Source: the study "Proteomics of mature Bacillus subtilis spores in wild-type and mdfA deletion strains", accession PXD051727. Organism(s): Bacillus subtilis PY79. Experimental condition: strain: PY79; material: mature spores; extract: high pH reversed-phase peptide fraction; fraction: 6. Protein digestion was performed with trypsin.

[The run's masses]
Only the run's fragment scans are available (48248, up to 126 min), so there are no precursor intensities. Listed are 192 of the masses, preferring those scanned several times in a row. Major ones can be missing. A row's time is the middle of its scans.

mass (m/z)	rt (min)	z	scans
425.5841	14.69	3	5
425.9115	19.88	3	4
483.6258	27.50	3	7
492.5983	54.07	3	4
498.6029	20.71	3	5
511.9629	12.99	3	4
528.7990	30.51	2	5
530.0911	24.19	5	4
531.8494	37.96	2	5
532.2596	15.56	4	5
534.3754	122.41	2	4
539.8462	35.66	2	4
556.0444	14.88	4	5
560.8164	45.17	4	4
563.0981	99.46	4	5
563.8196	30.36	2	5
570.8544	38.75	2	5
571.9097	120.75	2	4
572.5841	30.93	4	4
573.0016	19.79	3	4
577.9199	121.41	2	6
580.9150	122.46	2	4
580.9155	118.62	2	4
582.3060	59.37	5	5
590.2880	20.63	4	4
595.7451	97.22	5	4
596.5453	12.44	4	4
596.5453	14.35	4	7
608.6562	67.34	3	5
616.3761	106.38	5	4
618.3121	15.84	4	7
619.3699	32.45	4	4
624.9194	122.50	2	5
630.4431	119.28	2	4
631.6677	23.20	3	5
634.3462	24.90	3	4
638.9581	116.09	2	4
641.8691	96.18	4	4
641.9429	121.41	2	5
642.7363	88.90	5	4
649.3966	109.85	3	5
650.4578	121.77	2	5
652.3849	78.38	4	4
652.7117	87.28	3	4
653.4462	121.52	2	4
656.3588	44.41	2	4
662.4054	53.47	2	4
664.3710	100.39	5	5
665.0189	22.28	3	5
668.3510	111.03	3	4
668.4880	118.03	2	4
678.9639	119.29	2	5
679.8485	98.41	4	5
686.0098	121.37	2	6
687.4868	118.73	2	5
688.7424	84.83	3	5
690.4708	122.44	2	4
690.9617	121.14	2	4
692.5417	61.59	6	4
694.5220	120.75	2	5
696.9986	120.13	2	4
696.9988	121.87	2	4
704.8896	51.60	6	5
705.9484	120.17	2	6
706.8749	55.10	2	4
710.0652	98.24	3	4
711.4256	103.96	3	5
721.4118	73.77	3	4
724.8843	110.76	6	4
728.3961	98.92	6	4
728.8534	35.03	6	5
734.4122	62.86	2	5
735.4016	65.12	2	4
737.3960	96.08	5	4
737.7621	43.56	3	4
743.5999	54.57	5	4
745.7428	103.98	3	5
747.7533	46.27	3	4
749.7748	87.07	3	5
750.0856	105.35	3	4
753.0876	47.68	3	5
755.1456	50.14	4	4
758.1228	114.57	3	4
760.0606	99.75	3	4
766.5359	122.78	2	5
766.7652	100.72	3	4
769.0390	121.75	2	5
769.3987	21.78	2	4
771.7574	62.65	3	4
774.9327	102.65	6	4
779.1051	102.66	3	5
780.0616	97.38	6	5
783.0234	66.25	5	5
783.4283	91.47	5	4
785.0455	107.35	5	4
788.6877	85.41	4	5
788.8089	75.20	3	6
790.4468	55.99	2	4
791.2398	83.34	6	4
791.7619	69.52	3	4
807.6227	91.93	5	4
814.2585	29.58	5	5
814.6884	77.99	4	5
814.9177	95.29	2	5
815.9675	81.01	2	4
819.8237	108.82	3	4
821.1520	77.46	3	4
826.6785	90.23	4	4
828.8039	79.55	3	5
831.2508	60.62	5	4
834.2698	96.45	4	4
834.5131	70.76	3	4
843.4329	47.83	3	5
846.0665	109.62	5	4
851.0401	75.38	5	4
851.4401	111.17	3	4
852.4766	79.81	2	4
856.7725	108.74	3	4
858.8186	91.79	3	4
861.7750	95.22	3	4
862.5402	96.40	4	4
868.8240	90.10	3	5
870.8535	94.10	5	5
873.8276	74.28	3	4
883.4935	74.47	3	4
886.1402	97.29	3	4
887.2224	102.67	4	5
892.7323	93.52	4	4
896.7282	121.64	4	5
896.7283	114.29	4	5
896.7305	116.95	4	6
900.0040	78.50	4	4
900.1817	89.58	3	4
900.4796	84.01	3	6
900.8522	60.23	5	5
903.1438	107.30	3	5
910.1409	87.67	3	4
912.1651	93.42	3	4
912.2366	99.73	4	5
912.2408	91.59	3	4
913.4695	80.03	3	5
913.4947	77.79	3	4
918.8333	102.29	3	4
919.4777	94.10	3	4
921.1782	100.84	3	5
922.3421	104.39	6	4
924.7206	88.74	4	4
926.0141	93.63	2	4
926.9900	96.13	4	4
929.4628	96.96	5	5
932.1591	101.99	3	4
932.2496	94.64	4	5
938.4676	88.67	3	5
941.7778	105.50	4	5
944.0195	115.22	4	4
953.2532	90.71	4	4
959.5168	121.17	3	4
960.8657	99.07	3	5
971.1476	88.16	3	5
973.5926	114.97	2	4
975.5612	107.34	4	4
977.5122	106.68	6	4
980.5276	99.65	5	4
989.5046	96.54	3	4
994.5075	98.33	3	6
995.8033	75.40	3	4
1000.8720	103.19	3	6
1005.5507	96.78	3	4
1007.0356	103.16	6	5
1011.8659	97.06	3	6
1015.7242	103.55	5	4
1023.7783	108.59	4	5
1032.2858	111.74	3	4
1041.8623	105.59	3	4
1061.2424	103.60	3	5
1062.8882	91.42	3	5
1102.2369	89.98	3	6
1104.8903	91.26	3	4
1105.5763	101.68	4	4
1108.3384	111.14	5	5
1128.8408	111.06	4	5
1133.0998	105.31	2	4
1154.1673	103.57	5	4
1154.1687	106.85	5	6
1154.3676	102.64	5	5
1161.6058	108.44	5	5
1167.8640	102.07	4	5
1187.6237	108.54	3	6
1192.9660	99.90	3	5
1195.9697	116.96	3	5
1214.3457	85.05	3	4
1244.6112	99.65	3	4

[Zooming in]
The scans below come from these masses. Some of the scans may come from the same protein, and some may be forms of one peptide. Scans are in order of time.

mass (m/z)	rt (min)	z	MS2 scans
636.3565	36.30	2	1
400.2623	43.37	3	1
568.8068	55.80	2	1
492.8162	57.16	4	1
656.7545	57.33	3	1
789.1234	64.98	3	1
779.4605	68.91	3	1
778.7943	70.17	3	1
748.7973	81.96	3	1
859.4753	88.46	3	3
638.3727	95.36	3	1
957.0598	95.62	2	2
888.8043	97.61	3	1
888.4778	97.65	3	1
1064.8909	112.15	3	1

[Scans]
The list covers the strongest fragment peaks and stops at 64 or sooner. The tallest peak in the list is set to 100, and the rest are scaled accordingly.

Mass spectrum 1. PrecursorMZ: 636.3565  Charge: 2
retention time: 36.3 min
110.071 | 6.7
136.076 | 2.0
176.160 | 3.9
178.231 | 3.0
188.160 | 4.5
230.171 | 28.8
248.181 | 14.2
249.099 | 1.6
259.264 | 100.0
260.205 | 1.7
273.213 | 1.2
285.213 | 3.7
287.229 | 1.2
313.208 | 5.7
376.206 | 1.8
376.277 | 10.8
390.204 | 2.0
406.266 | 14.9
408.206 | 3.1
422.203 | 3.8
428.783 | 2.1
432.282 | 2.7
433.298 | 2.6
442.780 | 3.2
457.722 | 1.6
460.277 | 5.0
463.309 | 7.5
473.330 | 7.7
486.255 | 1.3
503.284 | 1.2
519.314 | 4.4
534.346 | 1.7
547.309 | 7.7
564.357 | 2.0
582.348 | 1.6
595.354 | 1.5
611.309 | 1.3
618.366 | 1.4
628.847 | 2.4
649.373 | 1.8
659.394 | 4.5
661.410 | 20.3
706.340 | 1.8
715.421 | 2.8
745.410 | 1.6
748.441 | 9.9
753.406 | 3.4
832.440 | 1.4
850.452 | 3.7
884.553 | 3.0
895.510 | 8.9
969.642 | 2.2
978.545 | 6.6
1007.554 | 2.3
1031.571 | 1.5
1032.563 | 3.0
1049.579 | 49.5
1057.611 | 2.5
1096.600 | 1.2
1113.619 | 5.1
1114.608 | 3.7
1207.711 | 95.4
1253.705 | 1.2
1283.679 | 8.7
Match: [TMT6plex]-M[Oxidation]FSPTSK[TMT6plex]
Conf.: 0.90
Alternative assignments: none close
Protein: Spore germination protein YndE (yndE, O31809)
Interpreted peaks: 230.17 [whole tag] | 376.28 [y1] | 460.28 [b2-CH4SO] | 463.31 [y2] | 547.31 [b3-CH4SO] | 564.36 [y3] | 611.31 [b3] | 661.41 [y4] | 745.41 [b5-CH4SO] | 748.44 [y5] | 832.44 [b6-CH4SO] | 895.51 [y6]

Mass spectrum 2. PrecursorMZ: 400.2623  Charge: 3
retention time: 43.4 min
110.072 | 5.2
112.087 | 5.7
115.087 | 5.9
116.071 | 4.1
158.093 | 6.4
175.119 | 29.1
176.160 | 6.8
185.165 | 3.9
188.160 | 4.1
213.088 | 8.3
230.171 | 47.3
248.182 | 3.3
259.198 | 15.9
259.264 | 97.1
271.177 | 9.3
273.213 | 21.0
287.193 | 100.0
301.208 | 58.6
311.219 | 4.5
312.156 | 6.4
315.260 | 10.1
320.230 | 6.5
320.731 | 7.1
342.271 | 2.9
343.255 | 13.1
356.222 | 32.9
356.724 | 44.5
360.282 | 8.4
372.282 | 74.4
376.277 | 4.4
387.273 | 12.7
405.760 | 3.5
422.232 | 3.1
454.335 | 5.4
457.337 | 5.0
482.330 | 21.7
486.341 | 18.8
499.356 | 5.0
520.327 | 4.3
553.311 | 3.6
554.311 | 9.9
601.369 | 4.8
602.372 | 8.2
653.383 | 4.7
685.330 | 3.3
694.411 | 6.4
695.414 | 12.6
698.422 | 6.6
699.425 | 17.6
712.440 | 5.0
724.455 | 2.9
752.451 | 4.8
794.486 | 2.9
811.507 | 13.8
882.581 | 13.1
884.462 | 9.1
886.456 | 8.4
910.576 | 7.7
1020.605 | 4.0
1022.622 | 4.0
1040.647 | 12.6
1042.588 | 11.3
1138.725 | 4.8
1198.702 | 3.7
Match: [TMT6plex]-LRPDVVIR as its M+2 isotope
Conf.: 0.99
Alternative assignments: none close
Protein: 2-succinyl-5-enolpyruvyl-6-hydroxy-3-cyclohexene-1-carboxylate synthase (menD, P23970)
Interpreted peaks: 112.09 [imm R-NH3] | 158.09 [y1-NH3] | 175.12 [y1] | 230.17 [whole tag] | 271.18 [y2-NH3] | 315.26 [a1] | 343.26 [b1] | 356.22 [b4^2] | 356.72 [b4^2 isotope] | 387.27 [y3] | 405.76 [b5^2] | 482.33 [b2-NH3] | 486.34 [y4] | 499.36 [b2] | 601.37 [y5] | 602.37 [y5 isotope] | 694.41 [b4-NH3] | 695.41 [b4-NH3 isotope] | 698.42 [y6] | 699.43 [y6 isotope]

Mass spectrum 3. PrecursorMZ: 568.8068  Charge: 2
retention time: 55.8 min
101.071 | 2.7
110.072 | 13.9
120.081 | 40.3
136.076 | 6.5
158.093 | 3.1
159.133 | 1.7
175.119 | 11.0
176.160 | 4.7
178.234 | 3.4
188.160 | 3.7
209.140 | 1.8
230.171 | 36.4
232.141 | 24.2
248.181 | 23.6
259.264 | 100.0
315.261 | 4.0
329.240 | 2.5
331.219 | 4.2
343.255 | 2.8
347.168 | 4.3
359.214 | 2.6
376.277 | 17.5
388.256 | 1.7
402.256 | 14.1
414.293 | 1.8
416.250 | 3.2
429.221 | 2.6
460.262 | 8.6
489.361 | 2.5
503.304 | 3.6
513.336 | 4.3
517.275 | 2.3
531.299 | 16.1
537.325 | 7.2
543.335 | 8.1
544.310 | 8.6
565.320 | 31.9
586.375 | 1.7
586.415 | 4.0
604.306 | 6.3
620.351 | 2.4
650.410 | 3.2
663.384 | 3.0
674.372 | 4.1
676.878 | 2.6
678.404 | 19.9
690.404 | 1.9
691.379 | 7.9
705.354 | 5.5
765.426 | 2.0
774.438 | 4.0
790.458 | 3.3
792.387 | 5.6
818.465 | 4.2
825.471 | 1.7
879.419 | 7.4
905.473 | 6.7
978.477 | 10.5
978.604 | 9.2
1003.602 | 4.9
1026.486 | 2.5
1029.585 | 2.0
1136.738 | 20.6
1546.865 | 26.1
Match: [TMT6plex]-WQFVN[Deamidated]GR
Conf.: 0.80
Alternative assignments: anything else (confidence 0.20)
Protein: 2-succinyl-5-enolpyruvyl-6-hydroxy-3-cyclohexene-1-carboxylate synthase (menD, P23970), if the peptide is right
Interpreted peaks: 101.07 [imm Q] | 120.08 [imm F] | 158.09 [y1-NH3] | 175.12 [y1] | 230.17 [whole tag] | 232.14 [y2] | 347.17 [y3] | 388.26 [a1] | 416.25 [b1] | 544.31 [b2] | 663.38 [a3] | 691.38 [b3] | 905.47 [b5]

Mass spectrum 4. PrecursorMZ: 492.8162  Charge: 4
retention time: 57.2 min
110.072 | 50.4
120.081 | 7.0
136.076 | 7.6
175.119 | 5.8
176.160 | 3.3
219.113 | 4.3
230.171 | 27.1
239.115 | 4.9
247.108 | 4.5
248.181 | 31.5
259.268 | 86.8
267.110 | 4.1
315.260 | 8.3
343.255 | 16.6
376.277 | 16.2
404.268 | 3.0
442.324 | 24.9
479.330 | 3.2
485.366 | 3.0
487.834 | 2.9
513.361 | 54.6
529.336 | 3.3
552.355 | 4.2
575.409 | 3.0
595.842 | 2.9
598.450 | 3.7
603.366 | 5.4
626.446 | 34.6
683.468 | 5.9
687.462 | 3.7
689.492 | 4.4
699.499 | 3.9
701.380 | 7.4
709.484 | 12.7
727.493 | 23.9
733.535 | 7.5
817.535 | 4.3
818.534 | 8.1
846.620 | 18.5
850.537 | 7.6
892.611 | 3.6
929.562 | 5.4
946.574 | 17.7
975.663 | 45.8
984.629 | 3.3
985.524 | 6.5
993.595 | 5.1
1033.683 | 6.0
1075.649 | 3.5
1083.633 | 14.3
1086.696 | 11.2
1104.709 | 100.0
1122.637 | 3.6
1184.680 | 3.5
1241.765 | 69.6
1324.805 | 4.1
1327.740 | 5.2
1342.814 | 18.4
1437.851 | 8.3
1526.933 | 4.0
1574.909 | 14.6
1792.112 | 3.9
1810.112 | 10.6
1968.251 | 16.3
Match: [TMT6plex]-IVALTHEELK[TMT6plex]K[TMT6plex]
Conf.: 0.99
Alternative assignments: none close
Protein: Methionine aminopeptidase 1 (map, P19994)
Interpreted peaks: 110.07 [imm H] | 230.17 [whole tag] | 239.12 [internal TH] | 267.11 [internal HE] | 315.26 [a1] | 343.26 [b1] | 376.28 [y1] | 442.32 [b2] | 479.33 [y4-H2O^2] | 485.37 [a3] | 513.36 [b3] | 598.45 [a4] | 626.45 [b4] | 699.50 [a5] | 709.48 [b5-H2O] | 727.49 [b5] | 733.54 [y2] | 846.62 [y3] | 975.66 [y4] | 984.63 [parent^2] | 993.60 [b7] | 1086.70 [y5-H2O] | 1104.71 [y5] | 1122.64 [b8] | 1241.77 [y6] | 1324.81 [y7-H2O] | 1342.81 [y7] | 1526.93 [y9] | 1968.25 [parent]

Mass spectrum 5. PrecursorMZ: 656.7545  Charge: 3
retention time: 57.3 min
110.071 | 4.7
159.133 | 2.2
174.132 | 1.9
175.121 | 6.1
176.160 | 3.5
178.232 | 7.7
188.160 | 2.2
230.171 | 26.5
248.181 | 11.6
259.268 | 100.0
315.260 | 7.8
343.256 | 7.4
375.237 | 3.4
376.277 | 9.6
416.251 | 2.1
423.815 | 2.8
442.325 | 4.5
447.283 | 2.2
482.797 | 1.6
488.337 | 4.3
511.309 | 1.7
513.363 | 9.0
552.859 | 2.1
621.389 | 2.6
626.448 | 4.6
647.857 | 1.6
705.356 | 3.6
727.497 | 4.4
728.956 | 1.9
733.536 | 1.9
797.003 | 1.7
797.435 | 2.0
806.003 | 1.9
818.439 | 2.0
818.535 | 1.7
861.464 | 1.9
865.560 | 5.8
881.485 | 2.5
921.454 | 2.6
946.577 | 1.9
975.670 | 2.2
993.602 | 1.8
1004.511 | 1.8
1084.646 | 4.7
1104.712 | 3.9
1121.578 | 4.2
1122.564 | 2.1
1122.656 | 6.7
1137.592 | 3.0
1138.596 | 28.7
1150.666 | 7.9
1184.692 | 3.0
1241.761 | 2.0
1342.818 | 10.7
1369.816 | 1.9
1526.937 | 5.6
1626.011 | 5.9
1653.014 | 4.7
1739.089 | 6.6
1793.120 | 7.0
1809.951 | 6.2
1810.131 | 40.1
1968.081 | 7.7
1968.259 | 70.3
The same neutral mass as scan 4, at another charge and at about the same time. The peaks in common include scan 4's b8, y1, y2, y4, y5, y6, y7 and y9.
Match: [TMT6plex]-IVALTHEELK[TMT6plex]K[TMT6plex]
Conf.: 0.99
Alternative assignments: none close
Protein: Methionine aminopeptidase 1 (map, P19994)
Interpreted peaks: 110.07 [imm H] | 230.17 [whole tag] | 315.26 [a1] | 343.26 [b1] | 376.28 [y1] | 423.82 [y3^2] | 442.33 [b2] | 488.34 [y4^2] | 513.36 [b3] | 552.86 [y5^2] | 621.39 [y6^2] | 626.45 [b4] | 727.50 [b5] | 733.54 [y2] | 797.00 [b10^2] | 975.67 [y4] | 993.60 [b7] | 1104.71 [y5] | 1122.66 [b8] | 1241.76 [y6] | 1342.82 [y7] | 1526.94 [y9] | 1626.01 [y10] | 1968.26 [parent]

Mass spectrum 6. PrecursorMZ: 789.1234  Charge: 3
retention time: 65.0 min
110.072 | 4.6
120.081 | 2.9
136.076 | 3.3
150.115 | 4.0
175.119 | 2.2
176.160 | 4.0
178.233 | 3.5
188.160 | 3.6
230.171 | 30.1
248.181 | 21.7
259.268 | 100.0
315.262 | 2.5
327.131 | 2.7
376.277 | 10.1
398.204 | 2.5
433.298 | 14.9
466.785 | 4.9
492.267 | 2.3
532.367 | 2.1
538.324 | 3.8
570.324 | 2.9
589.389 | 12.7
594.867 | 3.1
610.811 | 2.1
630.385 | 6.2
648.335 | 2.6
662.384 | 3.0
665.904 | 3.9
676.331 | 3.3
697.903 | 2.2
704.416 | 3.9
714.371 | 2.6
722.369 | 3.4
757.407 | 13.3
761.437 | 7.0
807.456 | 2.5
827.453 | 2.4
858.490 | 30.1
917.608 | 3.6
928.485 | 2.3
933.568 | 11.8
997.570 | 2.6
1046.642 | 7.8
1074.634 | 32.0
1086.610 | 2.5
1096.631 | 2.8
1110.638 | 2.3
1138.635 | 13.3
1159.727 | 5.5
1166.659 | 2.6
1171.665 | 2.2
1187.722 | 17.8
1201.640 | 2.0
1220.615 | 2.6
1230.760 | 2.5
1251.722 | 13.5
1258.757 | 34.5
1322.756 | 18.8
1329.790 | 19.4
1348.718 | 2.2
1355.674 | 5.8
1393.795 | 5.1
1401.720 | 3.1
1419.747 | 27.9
Match: [TMT6plex]-M[Oxidation]K[TMT6plex]QFEIAAIPGDGVGK[TMT6plex] as its M+1 isotope
Conf.: 0.90
Alternative assignments: none close
Protein: Probable tartrate dehydrogenase/decarboxylase (ycsA, P42958)
Interpreted peaks: 120.08 [imm F] | 230.17 [whole tag] | 327.13 [internal PGDG] | 376.28 [y1] | 433.30 [y2] | 532.37 [y3] | 589.39 [y4] | 704.42 [y5] | 761.44 [y6] | 858.49 [y7] | 1074.63 [b5-CH4SO] | 1096.63 [y10-NH3] | 1110.64 [a5] | 1138.64 [b5] | 1187.72 [b6-CH4SO] | 1251.72 [b6] | 1258.76 [b7-CH4SO] | 1322.76 [b7] | 1329.79 [b8-CH4SO] | 1393.80 [b8]

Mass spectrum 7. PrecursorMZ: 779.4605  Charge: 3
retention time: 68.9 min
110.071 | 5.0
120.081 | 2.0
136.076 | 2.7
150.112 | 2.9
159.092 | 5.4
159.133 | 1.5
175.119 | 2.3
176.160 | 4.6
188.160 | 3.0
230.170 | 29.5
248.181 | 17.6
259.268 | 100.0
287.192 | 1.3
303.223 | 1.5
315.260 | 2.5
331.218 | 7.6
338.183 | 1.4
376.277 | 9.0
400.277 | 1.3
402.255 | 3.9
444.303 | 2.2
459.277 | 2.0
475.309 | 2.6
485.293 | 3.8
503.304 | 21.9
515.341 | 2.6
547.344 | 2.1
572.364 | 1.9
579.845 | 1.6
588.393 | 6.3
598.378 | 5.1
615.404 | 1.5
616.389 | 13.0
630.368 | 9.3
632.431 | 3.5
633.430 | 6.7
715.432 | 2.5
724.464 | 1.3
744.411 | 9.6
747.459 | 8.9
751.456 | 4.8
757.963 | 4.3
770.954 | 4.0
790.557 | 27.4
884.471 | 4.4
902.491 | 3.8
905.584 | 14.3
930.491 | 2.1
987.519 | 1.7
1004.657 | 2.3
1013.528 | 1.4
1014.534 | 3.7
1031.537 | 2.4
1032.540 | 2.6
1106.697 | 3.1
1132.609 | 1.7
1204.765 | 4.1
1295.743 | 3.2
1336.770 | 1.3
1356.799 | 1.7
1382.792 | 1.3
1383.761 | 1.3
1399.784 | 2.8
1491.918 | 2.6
Match: [TMT6plex]-TLADNWTVVTVDGK[TMT6plex]K[TMT6plex] as its M+2 isotope
Conf.: 0.99
Alternative assignments: none close
Protein: Methionine aminopeptidase 1 (map, P19994)
Interpreted peaks: 159.09 [imm W] | 230.17 [whole tag] | 303.22 [a1] | 331.22 [b1] | 376.28 [y1] | 444.30 [b2] | 515.34 [b3] | 630.37 [b4] | 744.41 [b5] | 790.56 [y3] | 902.49 [a6] | 905.58 [y4] | 930.49 [b6] | 1004.66 [y5] | 1013.53 [b7-H2O] | 1014.53 [b7-H2O isotope] | 1031.54 [b7] | 1032.54 [b7 isotope] | 1204.77 [y7]

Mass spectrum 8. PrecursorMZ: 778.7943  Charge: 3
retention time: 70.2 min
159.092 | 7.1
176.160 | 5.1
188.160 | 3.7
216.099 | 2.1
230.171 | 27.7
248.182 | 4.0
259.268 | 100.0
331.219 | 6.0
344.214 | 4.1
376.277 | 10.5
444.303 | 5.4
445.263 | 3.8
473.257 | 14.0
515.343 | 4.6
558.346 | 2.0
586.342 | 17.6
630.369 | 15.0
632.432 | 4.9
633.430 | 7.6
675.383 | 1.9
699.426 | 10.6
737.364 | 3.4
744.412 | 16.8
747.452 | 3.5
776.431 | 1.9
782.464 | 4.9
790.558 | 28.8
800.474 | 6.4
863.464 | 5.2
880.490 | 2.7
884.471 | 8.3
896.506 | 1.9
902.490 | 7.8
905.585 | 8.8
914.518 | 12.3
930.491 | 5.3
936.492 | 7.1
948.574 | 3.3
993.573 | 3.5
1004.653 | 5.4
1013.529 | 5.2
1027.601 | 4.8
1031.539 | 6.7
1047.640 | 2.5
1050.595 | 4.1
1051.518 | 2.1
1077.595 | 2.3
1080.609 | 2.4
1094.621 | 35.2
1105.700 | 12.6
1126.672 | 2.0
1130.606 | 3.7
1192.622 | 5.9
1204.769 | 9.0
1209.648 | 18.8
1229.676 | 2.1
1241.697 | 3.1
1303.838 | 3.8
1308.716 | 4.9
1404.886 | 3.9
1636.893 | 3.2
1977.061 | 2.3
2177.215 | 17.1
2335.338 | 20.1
Match: [TMT6plex]-TLADNWTVVTVDGK[TMT6plex]K[TMT6plex]
Conf.: 0.99
Alternative assignments: none close
Protein: Methionine aminopeptidase 1 (map, P19994)
Interpreted peaks: 159.09 [imm W] | 230.17 [whole tag] | 331.22 [b1] | 376.28 [y1] | 444.30 [b2] | 515.34 [b3] | 630.37 [b4] | 744.41 [b5] | 790.56 [y3] | 902.49 [a6] | 905.59 [y4] | 930.49 [b6] | 993.57 [y14-H2O^2] | 1004.65 [y5] | 1013.53 [b7-H2O] | 1031.54 [b7] | 1105.70 [y6] | 1130.61 [b8] | 1204.77 [y7] | 1229.68 [b9] | 1303.84 [y8] | 1404.89 [y9]

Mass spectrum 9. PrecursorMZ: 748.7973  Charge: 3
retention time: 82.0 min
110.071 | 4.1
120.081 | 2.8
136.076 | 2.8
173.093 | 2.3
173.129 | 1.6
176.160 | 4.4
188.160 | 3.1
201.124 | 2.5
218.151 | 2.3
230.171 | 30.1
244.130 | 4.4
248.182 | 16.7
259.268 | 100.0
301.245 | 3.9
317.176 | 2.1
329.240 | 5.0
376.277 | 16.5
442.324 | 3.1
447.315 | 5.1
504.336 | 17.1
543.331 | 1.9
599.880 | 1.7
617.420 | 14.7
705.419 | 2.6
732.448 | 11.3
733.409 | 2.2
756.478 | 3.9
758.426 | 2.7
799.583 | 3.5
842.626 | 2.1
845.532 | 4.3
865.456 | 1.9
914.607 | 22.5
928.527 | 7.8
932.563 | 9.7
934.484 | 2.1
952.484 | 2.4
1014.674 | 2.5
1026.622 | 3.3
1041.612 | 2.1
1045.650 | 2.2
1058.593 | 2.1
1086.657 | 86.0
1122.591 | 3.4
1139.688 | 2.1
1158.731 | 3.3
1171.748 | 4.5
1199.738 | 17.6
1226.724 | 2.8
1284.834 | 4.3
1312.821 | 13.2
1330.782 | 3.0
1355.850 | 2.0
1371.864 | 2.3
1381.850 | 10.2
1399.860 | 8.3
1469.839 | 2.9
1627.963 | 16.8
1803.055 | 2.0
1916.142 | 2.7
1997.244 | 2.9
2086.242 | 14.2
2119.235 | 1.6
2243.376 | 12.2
Match: [TMT6plex]-VLK[TMT6plex]DGDIISIDIGAK[TMT6plex]
Conf.: 0.99
Alternative assignments: none close
Protein: Methionine aminopeptidase 1 (map, P19994)
Interpreted peaks: 173.13 [internal IS-CO] | 201.12 [internal IS] | 230.17 [whole tag] | 301.25 [a1] | 329.24 [b1] | 376.28 [y1] | 442.32 [b2] | 447.32 [y2] | 504.34 [y3] | 617.42 [y4] | 732.45 [y5] | 799.58 [b3] | 845.53 [y6] | 914.61 [b4] | 932.56 [y7] | 1045.65 [y8] | 1086.66 [b6] | 1158.73 [y9] | 1171.75 [a7] | 1199.74 [b7] | 1284.83 [a8] | 1312.82 [b8] | 1330.78 [y11] | 1371.86 [a9] | 1381.85 [b9-H2O] | 1399.86 [b9] | 1627.96 [b11] | 1803.06 [y13] | 1916.14 [y14]

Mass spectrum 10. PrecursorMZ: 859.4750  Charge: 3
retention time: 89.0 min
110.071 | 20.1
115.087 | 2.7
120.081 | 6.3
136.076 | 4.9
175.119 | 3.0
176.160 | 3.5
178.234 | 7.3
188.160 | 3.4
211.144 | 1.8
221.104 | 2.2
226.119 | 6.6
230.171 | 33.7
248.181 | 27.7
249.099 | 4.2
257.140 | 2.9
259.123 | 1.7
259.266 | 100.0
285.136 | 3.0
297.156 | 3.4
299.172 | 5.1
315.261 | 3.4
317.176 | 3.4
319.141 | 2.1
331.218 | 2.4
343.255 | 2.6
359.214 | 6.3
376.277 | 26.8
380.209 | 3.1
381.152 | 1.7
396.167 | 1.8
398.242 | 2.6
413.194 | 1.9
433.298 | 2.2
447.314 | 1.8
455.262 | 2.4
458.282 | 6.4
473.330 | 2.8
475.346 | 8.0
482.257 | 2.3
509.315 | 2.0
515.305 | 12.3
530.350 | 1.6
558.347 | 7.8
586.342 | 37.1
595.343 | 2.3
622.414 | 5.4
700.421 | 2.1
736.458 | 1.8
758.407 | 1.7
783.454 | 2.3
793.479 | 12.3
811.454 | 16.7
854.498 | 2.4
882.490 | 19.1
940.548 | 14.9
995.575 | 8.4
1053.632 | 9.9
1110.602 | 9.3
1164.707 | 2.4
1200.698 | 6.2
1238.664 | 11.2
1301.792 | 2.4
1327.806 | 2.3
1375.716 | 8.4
Match: [TMT6plex]-EVGAPQAIN[Deamidated]QHFLFGNFVK[TMT6plex] as its M+1 isotope
Conf.: 0.90
Alternative assignments: none close
Protein: 2-succinyl-5-enolpyruvyl-6-hydroxy-3-cyclohexene-1-carboxylate synthase (menD, P23970)
Interpreted peaks: 110.07 [imm H] | 120.08 [imm F] | 226.12 [internal PQ] | 230.17 [whole tag] | 257.14 [internal HF-CO] | 285.14 [internal HF] | 297.16 [internal APQ] | 319.14 [internal FGN] | 331.22 [a1] | 359.21 [b1] | 376.28 [y1] | 381.15 [internal N[Deamidated]QH] | 413.19 [internal QHF] | 458.28 [b2] | 475.35 [y2] | 515.31 [b3] | 558.35 [a4] | 586.34 [b4] | 622.41 [y3] | 736.46 [y4] | 783.45 [a6] | 793.48 [y5] | 811.45 [b6] | 854.50 [a7] | 882.49 [b7] | 940.55 [y6] | 995.58 [b8] | 1053.63 [y7] | 1110.60 [b9] | 1200.70 [y8] | 1238.66 [b10] | 1375.72 [b11]

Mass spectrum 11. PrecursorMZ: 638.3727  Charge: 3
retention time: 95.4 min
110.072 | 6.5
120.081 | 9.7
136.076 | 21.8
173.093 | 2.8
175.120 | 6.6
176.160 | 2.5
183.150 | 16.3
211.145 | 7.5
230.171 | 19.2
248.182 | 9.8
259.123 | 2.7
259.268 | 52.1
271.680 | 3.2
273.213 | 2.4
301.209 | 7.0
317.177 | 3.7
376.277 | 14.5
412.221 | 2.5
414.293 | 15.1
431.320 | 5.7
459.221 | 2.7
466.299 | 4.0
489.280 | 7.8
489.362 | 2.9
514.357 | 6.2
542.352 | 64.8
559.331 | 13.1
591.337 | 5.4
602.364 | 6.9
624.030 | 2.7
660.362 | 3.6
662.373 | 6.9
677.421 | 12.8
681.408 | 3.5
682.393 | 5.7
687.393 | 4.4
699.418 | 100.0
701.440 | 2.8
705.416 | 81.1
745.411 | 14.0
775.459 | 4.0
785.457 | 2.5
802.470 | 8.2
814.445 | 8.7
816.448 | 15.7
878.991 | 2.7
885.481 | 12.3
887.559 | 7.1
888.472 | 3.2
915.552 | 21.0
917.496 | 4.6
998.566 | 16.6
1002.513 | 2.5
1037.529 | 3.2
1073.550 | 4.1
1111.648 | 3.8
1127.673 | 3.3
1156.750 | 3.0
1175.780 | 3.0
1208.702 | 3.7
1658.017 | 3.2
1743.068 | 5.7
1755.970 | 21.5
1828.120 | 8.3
Match: [TMT6plex]-ALQYPILADPLSNLR
Conf.: 0.99
Alternative assignments: none close
Protein: 2-succinyl-5-enolpyruvyl-6-hydroxy-3-cyclohexene-1-carboxylate synthase (menD, P23970)
Interpreted peaks: 136.08 [imm Y] | 175.12 [y1] | 183.15 [internal PI-CO] | 211.15 [internal PI] | 230.17 [whole tag] | 273.21 [a1] | 301.21 [b1] | 412.22 [internal PLSN] | 414.29 [b2] | 489.28 [y4] | 514.36 [a3] | 542.35 [b3] | 602.36 [y5] | 677.42 [a4] | 681.41 [y6-H2O] | 682.39 [y6-NH3] | 699.42 [y6] | 705.42 [b4] | 802.47 [b5] | 814.45 [y7] | 885.48 [y8] | 887.56 [a6] | 915.55 [b6] | 998.57 [y9] | 1111.65 [y10] | 1208.70 [y11]

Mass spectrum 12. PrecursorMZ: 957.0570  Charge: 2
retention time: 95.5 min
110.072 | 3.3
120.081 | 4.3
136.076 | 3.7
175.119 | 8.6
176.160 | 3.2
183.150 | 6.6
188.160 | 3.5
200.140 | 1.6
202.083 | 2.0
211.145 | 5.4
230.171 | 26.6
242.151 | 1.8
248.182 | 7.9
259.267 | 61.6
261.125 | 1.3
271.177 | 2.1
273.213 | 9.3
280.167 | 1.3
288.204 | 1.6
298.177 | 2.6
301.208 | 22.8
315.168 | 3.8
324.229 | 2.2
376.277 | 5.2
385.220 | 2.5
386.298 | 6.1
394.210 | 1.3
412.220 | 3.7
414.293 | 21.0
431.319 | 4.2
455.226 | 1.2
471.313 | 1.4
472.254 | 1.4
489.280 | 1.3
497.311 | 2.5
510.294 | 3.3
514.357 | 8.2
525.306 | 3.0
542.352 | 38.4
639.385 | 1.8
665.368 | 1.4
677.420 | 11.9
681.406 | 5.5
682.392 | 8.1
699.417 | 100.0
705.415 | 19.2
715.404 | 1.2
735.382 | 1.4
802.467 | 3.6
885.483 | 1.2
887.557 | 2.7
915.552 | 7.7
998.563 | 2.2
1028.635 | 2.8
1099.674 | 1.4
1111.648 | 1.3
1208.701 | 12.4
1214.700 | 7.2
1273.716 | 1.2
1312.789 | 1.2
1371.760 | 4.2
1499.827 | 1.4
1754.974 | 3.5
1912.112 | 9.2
Same neutral mass as scan 11, in a different charge state and at about the same time. Recurring here: scan 11's b6, y1, y4, y6, y8, y9, y10 and y11.
Match: [TMT6plex]-ALQYPILADPLSNLR
Conf.: 0.99
Alternative assignments: none close
Protein: 2-succinyl-5-enolpyruvyl-6-hydroxy-3-cyclohexene-1-carboxylate synthase (menD, P23970)
Interpreted peaks: 136.08 [imm Y] | 175.12 [y1] | 183.15 [internal PI-CO] | 202.08 [internal SN] | 211.15 [internal PI] | 230.17 [whole tag] | 242.15 [internal LQ] | 261.13 [internal YP] | 271.18 [y2-NH3] | 273.21 [a1] | 280.17 [internal PLS-H2O] | 288.20 [y2] | 298.18 [internal PLS] | 301.21 [b1] | 315.17 [internal LSN] | 324.23 [internal PIL] | 385.22 [y3-NH3] | 386.30 [a2] | 412.22 [internal PLSN] | 414.29 [b2] | 472.25 [y4-NH3] | 489.28 [y4] | 510.29 [internal PILAD] | 514.36 [a3] | 525.31 [internal PLSNL] | 542.35 [b3] | 677.42 [a4] | 681.41 [y6-H2O] | 682.39 [y6-NH3] | 699.42 [y6] | 705.42 [b4] | 802.47 [b5] | 885.48 [y8] | 887.56 [a6] | 915.55 [b6] | 998.56 [y9] | 1028.64 [b7] | 1099.67 [b8] | 1111.65 [y10] | 1208.70 [y11] | 1214.70 [b9] | 1371.76 [y12] | 1499.83 [y13]

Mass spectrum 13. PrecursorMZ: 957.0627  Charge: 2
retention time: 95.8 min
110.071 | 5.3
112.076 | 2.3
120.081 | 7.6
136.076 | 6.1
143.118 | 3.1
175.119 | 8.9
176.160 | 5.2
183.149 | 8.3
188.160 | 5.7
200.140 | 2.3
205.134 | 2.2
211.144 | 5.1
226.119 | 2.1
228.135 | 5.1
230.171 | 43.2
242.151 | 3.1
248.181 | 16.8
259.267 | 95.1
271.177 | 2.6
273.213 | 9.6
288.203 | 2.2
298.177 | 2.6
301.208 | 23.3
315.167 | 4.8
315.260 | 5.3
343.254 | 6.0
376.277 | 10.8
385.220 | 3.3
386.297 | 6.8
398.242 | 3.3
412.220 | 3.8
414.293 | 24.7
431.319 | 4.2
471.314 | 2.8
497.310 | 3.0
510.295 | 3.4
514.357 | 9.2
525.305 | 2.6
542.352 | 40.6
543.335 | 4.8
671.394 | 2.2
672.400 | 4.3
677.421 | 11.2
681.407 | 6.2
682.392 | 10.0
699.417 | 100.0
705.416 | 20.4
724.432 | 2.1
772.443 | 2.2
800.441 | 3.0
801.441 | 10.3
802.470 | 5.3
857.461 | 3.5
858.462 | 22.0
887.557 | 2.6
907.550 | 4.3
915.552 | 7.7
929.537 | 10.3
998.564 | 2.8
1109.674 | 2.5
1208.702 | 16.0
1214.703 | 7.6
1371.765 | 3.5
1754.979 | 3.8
The same precursor as scan 12 and at about the same time. The peaks in common include scan 12's b6, b9, y1, y2, y6, y9, y11 and y12.
Match: [TMT6plex]-ALQYPILADPLSNLR
Conf.: 0.90
Alternative assignments: none close
Protein: 2-succinyl-5-enolpyruvyl-6-hydroxy-3-cyclohexene-1-carboxylate synthase (menD, P23970)
Interpreted peaks: 136.08 [imm Y] | 175.12 [y1] | 183.15 [internal PI-CO] | 200.14 [internal NL-CO] | 211.14 [internal PI] | 228.14 [internal NL] | 230.17 [whole tag] | 242.15 [internal LQ] | 271.18 [y2-NH3] | 273.21 [a1] | 288.20 [y2] | 298.18 [internal PLS] | 301.21 [b1] | 315.17 [internal LSN] | 385.22 [y3-NH3] | 386.30 [a2] | 412.22 [internal PLSN] | 414.29 [b2] | 510.30 [internal PILAD] | 514.36 [a3] | 525.31 [internal PLSNL] | 542.35 [b3] | 677.42 [a4] | 681.41 [y6-H2O] | 682.39 [y6-NH3] | 699.42 [y6] | 705.42 [b4] | 802.47 [b5] | 887.56 [a6] | 915.55 [b6] | 998.56 [y9] | 1208.70 [y11] | 1214.70 [b9] | 1371.77 [y12]

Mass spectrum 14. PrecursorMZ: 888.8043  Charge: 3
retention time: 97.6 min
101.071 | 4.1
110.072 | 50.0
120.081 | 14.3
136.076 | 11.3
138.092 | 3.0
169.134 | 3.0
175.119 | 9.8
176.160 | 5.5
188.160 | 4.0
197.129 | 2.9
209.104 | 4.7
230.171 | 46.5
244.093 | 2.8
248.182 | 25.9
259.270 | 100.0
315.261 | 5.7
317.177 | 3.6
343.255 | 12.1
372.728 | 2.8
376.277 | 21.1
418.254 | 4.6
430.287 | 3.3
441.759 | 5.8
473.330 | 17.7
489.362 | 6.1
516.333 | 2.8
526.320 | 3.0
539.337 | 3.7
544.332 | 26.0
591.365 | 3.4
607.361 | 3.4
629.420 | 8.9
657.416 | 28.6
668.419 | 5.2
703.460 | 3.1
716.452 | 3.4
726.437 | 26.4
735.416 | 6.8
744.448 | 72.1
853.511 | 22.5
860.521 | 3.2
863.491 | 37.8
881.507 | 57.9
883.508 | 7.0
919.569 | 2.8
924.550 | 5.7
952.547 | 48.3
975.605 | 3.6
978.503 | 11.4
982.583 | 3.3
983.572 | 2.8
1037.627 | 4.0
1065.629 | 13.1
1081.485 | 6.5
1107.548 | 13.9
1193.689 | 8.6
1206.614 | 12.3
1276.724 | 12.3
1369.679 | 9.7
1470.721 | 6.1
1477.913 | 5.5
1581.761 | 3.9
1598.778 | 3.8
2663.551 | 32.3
Match: [TMT6plex]-LSNISHAIQTYVENEQFSVVR as its M+1 isotope
Conf.: 0.99
Alternative assignments: none close
Protein: Methionine aminopeptidase 1 (map, P19994)
Interpreted peaks: 101.07 [imm Q] | 110.07 [imm H] | 120.08 [imm F] | 136.08 [imm Y] | 175.12 [y1] | 209.10 [internal HA] | 230.17 [whole tag] | 244.09 [internal EN] | 315.26 [a1] | 343.26 [b1] | 430.29 [b2] | 516.33 [a3] | 526.32 [b3-H2O] | 544.33 [b3] | 607.36 [y5] | 629.42 [a4] | 657.42 [b4] | 716.45 [a5] | 726.44 [b5-H2O] | 735.42 [y6] | 744.45 [b5] | 853.51 [a6] | 863.49 [b6-H2O] | 881.51 [b6] | 924.55 [a7] | 952.55 [b7] | 978.50 [y8] | 1037.63 [a8] | 1065.63 [b8] | 1107.55 [y9] | 1193.69 [b9] | 1206.61 [y10] | 1276.72 [b10-H2O] | 1369.68 [y11] | 1470.72 [y12] | 1581.76 [y13-NH3] | 1598.78 [y13]

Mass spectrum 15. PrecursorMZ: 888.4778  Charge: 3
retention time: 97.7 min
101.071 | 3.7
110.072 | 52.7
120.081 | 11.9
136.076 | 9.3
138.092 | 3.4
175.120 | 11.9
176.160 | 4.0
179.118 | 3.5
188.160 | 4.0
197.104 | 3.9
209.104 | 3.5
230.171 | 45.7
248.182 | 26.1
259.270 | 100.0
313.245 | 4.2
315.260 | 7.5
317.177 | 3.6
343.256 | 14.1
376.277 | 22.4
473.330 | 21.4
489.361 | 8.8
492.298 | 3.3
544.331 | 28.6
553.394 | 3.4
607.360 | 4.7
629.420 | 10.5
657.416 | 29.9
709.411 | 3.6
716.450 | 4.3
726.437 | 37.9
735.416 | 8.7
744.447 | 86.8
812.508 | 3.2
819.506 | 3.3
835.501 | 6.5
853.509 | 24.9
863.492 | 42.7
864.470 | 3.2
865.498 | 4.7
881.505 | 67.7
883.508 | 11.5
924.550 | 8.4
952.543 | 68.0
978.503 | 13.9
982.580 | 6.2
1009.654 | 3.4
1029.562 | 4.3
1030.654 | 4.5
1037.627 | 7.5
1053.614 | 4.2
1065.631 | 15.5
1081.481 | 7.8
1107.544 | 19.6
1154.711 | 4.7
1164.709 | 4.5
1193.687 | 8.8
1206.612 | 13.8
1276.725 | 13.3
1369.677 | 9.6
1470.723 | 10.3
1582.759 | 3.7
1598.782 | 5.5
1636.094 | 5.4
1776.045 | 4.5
Match: [TMT6plex]-LSNISHAIQTYVENEQFSVVR
Conf.: 0.90
Alternative assignments: none close
Protein: Methionine aminopeptidase 1 (map, P19994)
Interpreted peaks: 101.07 [imm Q] | 110.07 [imm H] | 120.08 [imm F] | 136.08 [imm Y] | 175.12 [y1] | 209.10 [internal HA] | 230.17 [whole tag] | 315.26 [a1] | 343.26 [b1] | 544.33 [b3] | 607.36 [y5] | 629.42 [a4] | 657.42 [b4] | 716.45 [a5] | 726.44 [b5-H2O] | 735.42 [y6] | 744.45 [b5] | 853.51 [a6] | 863.49 [b6-H2O] | 881.51 [b6] | 924.55 [a7] | 952.54 [b7] | 978.50 [y8] | 1037.63 [a8] | 1065.63 [b8] | 1107.54 [y9] | 1193.69 [b9] | 1206.61 [y10] | 1276.73 [b10-H2O] | 1369.68 [y11] | 1470.72 [y12] | 1598.78 [y13]

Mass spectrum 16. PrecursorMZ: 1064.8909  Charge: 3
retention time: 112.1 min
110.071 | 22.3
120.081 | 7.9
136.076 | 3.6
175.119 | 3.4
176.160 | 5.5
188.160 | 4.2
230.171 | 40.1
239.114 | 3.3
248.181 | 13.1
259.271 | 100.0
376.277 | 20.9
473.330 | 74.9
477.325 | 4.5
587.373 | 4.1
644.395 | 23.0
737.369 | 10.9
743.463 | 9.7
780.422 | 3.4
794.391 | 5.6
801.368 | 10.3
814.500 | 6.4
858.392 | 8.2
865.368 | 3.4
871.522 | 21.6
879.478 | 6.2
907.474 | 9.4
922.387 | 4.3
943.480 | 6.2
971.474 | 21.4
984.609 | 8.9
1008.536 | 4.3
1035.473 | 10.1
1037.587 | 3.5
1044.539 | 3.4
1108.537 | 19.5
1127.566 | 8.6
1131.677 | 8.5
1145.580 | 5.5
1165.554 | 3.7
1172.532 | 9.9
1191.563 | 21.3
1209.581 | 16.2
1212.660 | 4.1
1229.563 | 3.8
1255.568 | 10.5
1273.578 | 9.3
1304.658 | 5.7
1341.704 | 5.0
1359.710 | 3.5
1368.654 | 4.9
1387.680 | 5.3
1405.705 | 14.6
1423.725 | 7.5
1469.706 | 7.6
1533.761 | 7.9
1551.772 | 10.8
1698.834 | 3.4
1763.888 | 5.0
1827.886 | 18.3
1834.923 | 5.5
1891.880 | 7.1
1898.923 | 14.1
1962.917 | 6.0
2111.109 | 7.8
Match: [TMT6plex]-M[Oxidation]M[Oxidation]PEDGIHTLTQFEAVFLGAVGNPK[TMT6plex]
Conf.: 0.99
Alternative assignments: none close
Protein: Probable tartrate dehydrogenase/decarboxylase (ycsA, P42958)
Interpreted peaks: 110.07 [imm H] | 120.08 [imm F] | 230.17 [whole tag] | 376.28 [y1] | 473.33 [y2] | 587.37 [y3] | 644.40 [y4] | 743.46 [y5] | 801.37 [b5-CH4SO] | 814.50 [y6] | 858.39 [b6-CH4SO] | 865.37 [b5] | 871.52 [y7] | 922.39 [b6] | 971.47 [b7-CH4SO] | 984.61 [y8] | 1035.47 [b7] | 1108.54 [b8-CH4SO] | 1131.68 [y9] | 1172.53 [b8] | 1209.58 [b9-CH4SO] | 1255.57 [b9-H2O] | 1273.58 [b9] | 1368.65 [b10-H2O] | 1469.71 [b11-H2O] | 1551.77 [b12-CH4SO] | 1698.83 [b13-CH4SO] | 1827.89 [b14-CH4SO] | 1891.88 [b14] | 1898.92 [b15-CH4SO] | 1962.92 [b15]

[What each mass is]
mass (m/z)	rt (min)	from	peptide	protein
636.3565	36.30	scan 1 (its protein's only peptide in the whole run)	[TMT6plex]-M[Oxidation]FSPTSK[TMT6plex]	yndE (rests on one peptide)
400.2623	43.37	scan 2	[TMT6plex]-LRPDVVIR as its M+2 isotope	menD
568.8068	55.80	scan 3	[TMT6plex]-WQFVN[Deamidated]GR (uncertain)	menD, if the peptide is right
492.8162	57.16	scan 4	[TMT6plex]-IVALTHEELK[TMT6plex]K[TMT6plex]	map
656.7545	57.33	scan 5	[TMT6plex]-IVALTHEELK[TMT6plex]K[TMT6plex]	map
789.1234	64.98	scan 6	[TMT6plex]-M[Oxidation]K[TMT6plex]QFEIAAIPGDGVGK[TMT6plex] as its M+1 isotope	ycsA
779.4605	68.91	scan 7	[TMT6plex]-TLADNWTVVTVDGK[TMT6plex]K[TMT6plex] as its M+2 isotope	map
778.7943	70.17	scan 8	[TMT6plex]-TLADNWTVVTVDGK[TMT6plex]K[TMT6plex]	map
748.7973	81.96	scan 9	[TMT6plex]-VLK[TMT6plex]DGDIISIDIGAK[TMT6plex]	map
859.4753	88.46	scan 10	[TMT6plex]-EVGAPQAIN[Deamidated]QHFLFGNFVK[TMT6plex] as its M+1 isotope	menD
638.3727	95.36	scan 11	[TMT6plex]-ALQYPILADPLSNLR	menD
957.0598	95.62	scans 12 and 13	[TMT6plex]-ALQYPILADPLSNLR	menD
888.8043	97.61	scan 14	[TMT6plex]-LSNISHAIQTYVENEQFSVVR as its M+1 isotope	map
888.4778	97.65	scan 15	[TMT6plex]-LSNISHAIQTYVENEQFSVVR	map
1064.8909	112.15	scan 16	[TMT6plex]-M[Oxidation]M[Oxidation]PEDGIHTLTQFEAVFLGAVGNPK[TMT6plex]	ycsA

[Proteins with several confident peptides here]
- Scans 2, 10, 11, 12 and 13: 3 peptides of 2-succinyl-5-enolpyruvyl-6-hydroxy-3-cyclohexene-1-carboxylate synthase (menD, P23970). These scans cover residues 112-130, 244-258 and 284-291 of its 580 residues. Scan 3 may belong here too.
- Scans 4, 5, 7, 8, 9, 14 and 15: 4 peptides of Methionine aminopeptidase 1 (map, P19994). These scans cover residues 19-29, 84-98, 143-163 and 213-227 of its 248 residues.
- Scans 6 and 16: 2 peptides of Probable tartrate dehydrogenase/decarboxylase (ycsA, P42958). These scans cover residues 3-18 and 58-82 of its 354 residues.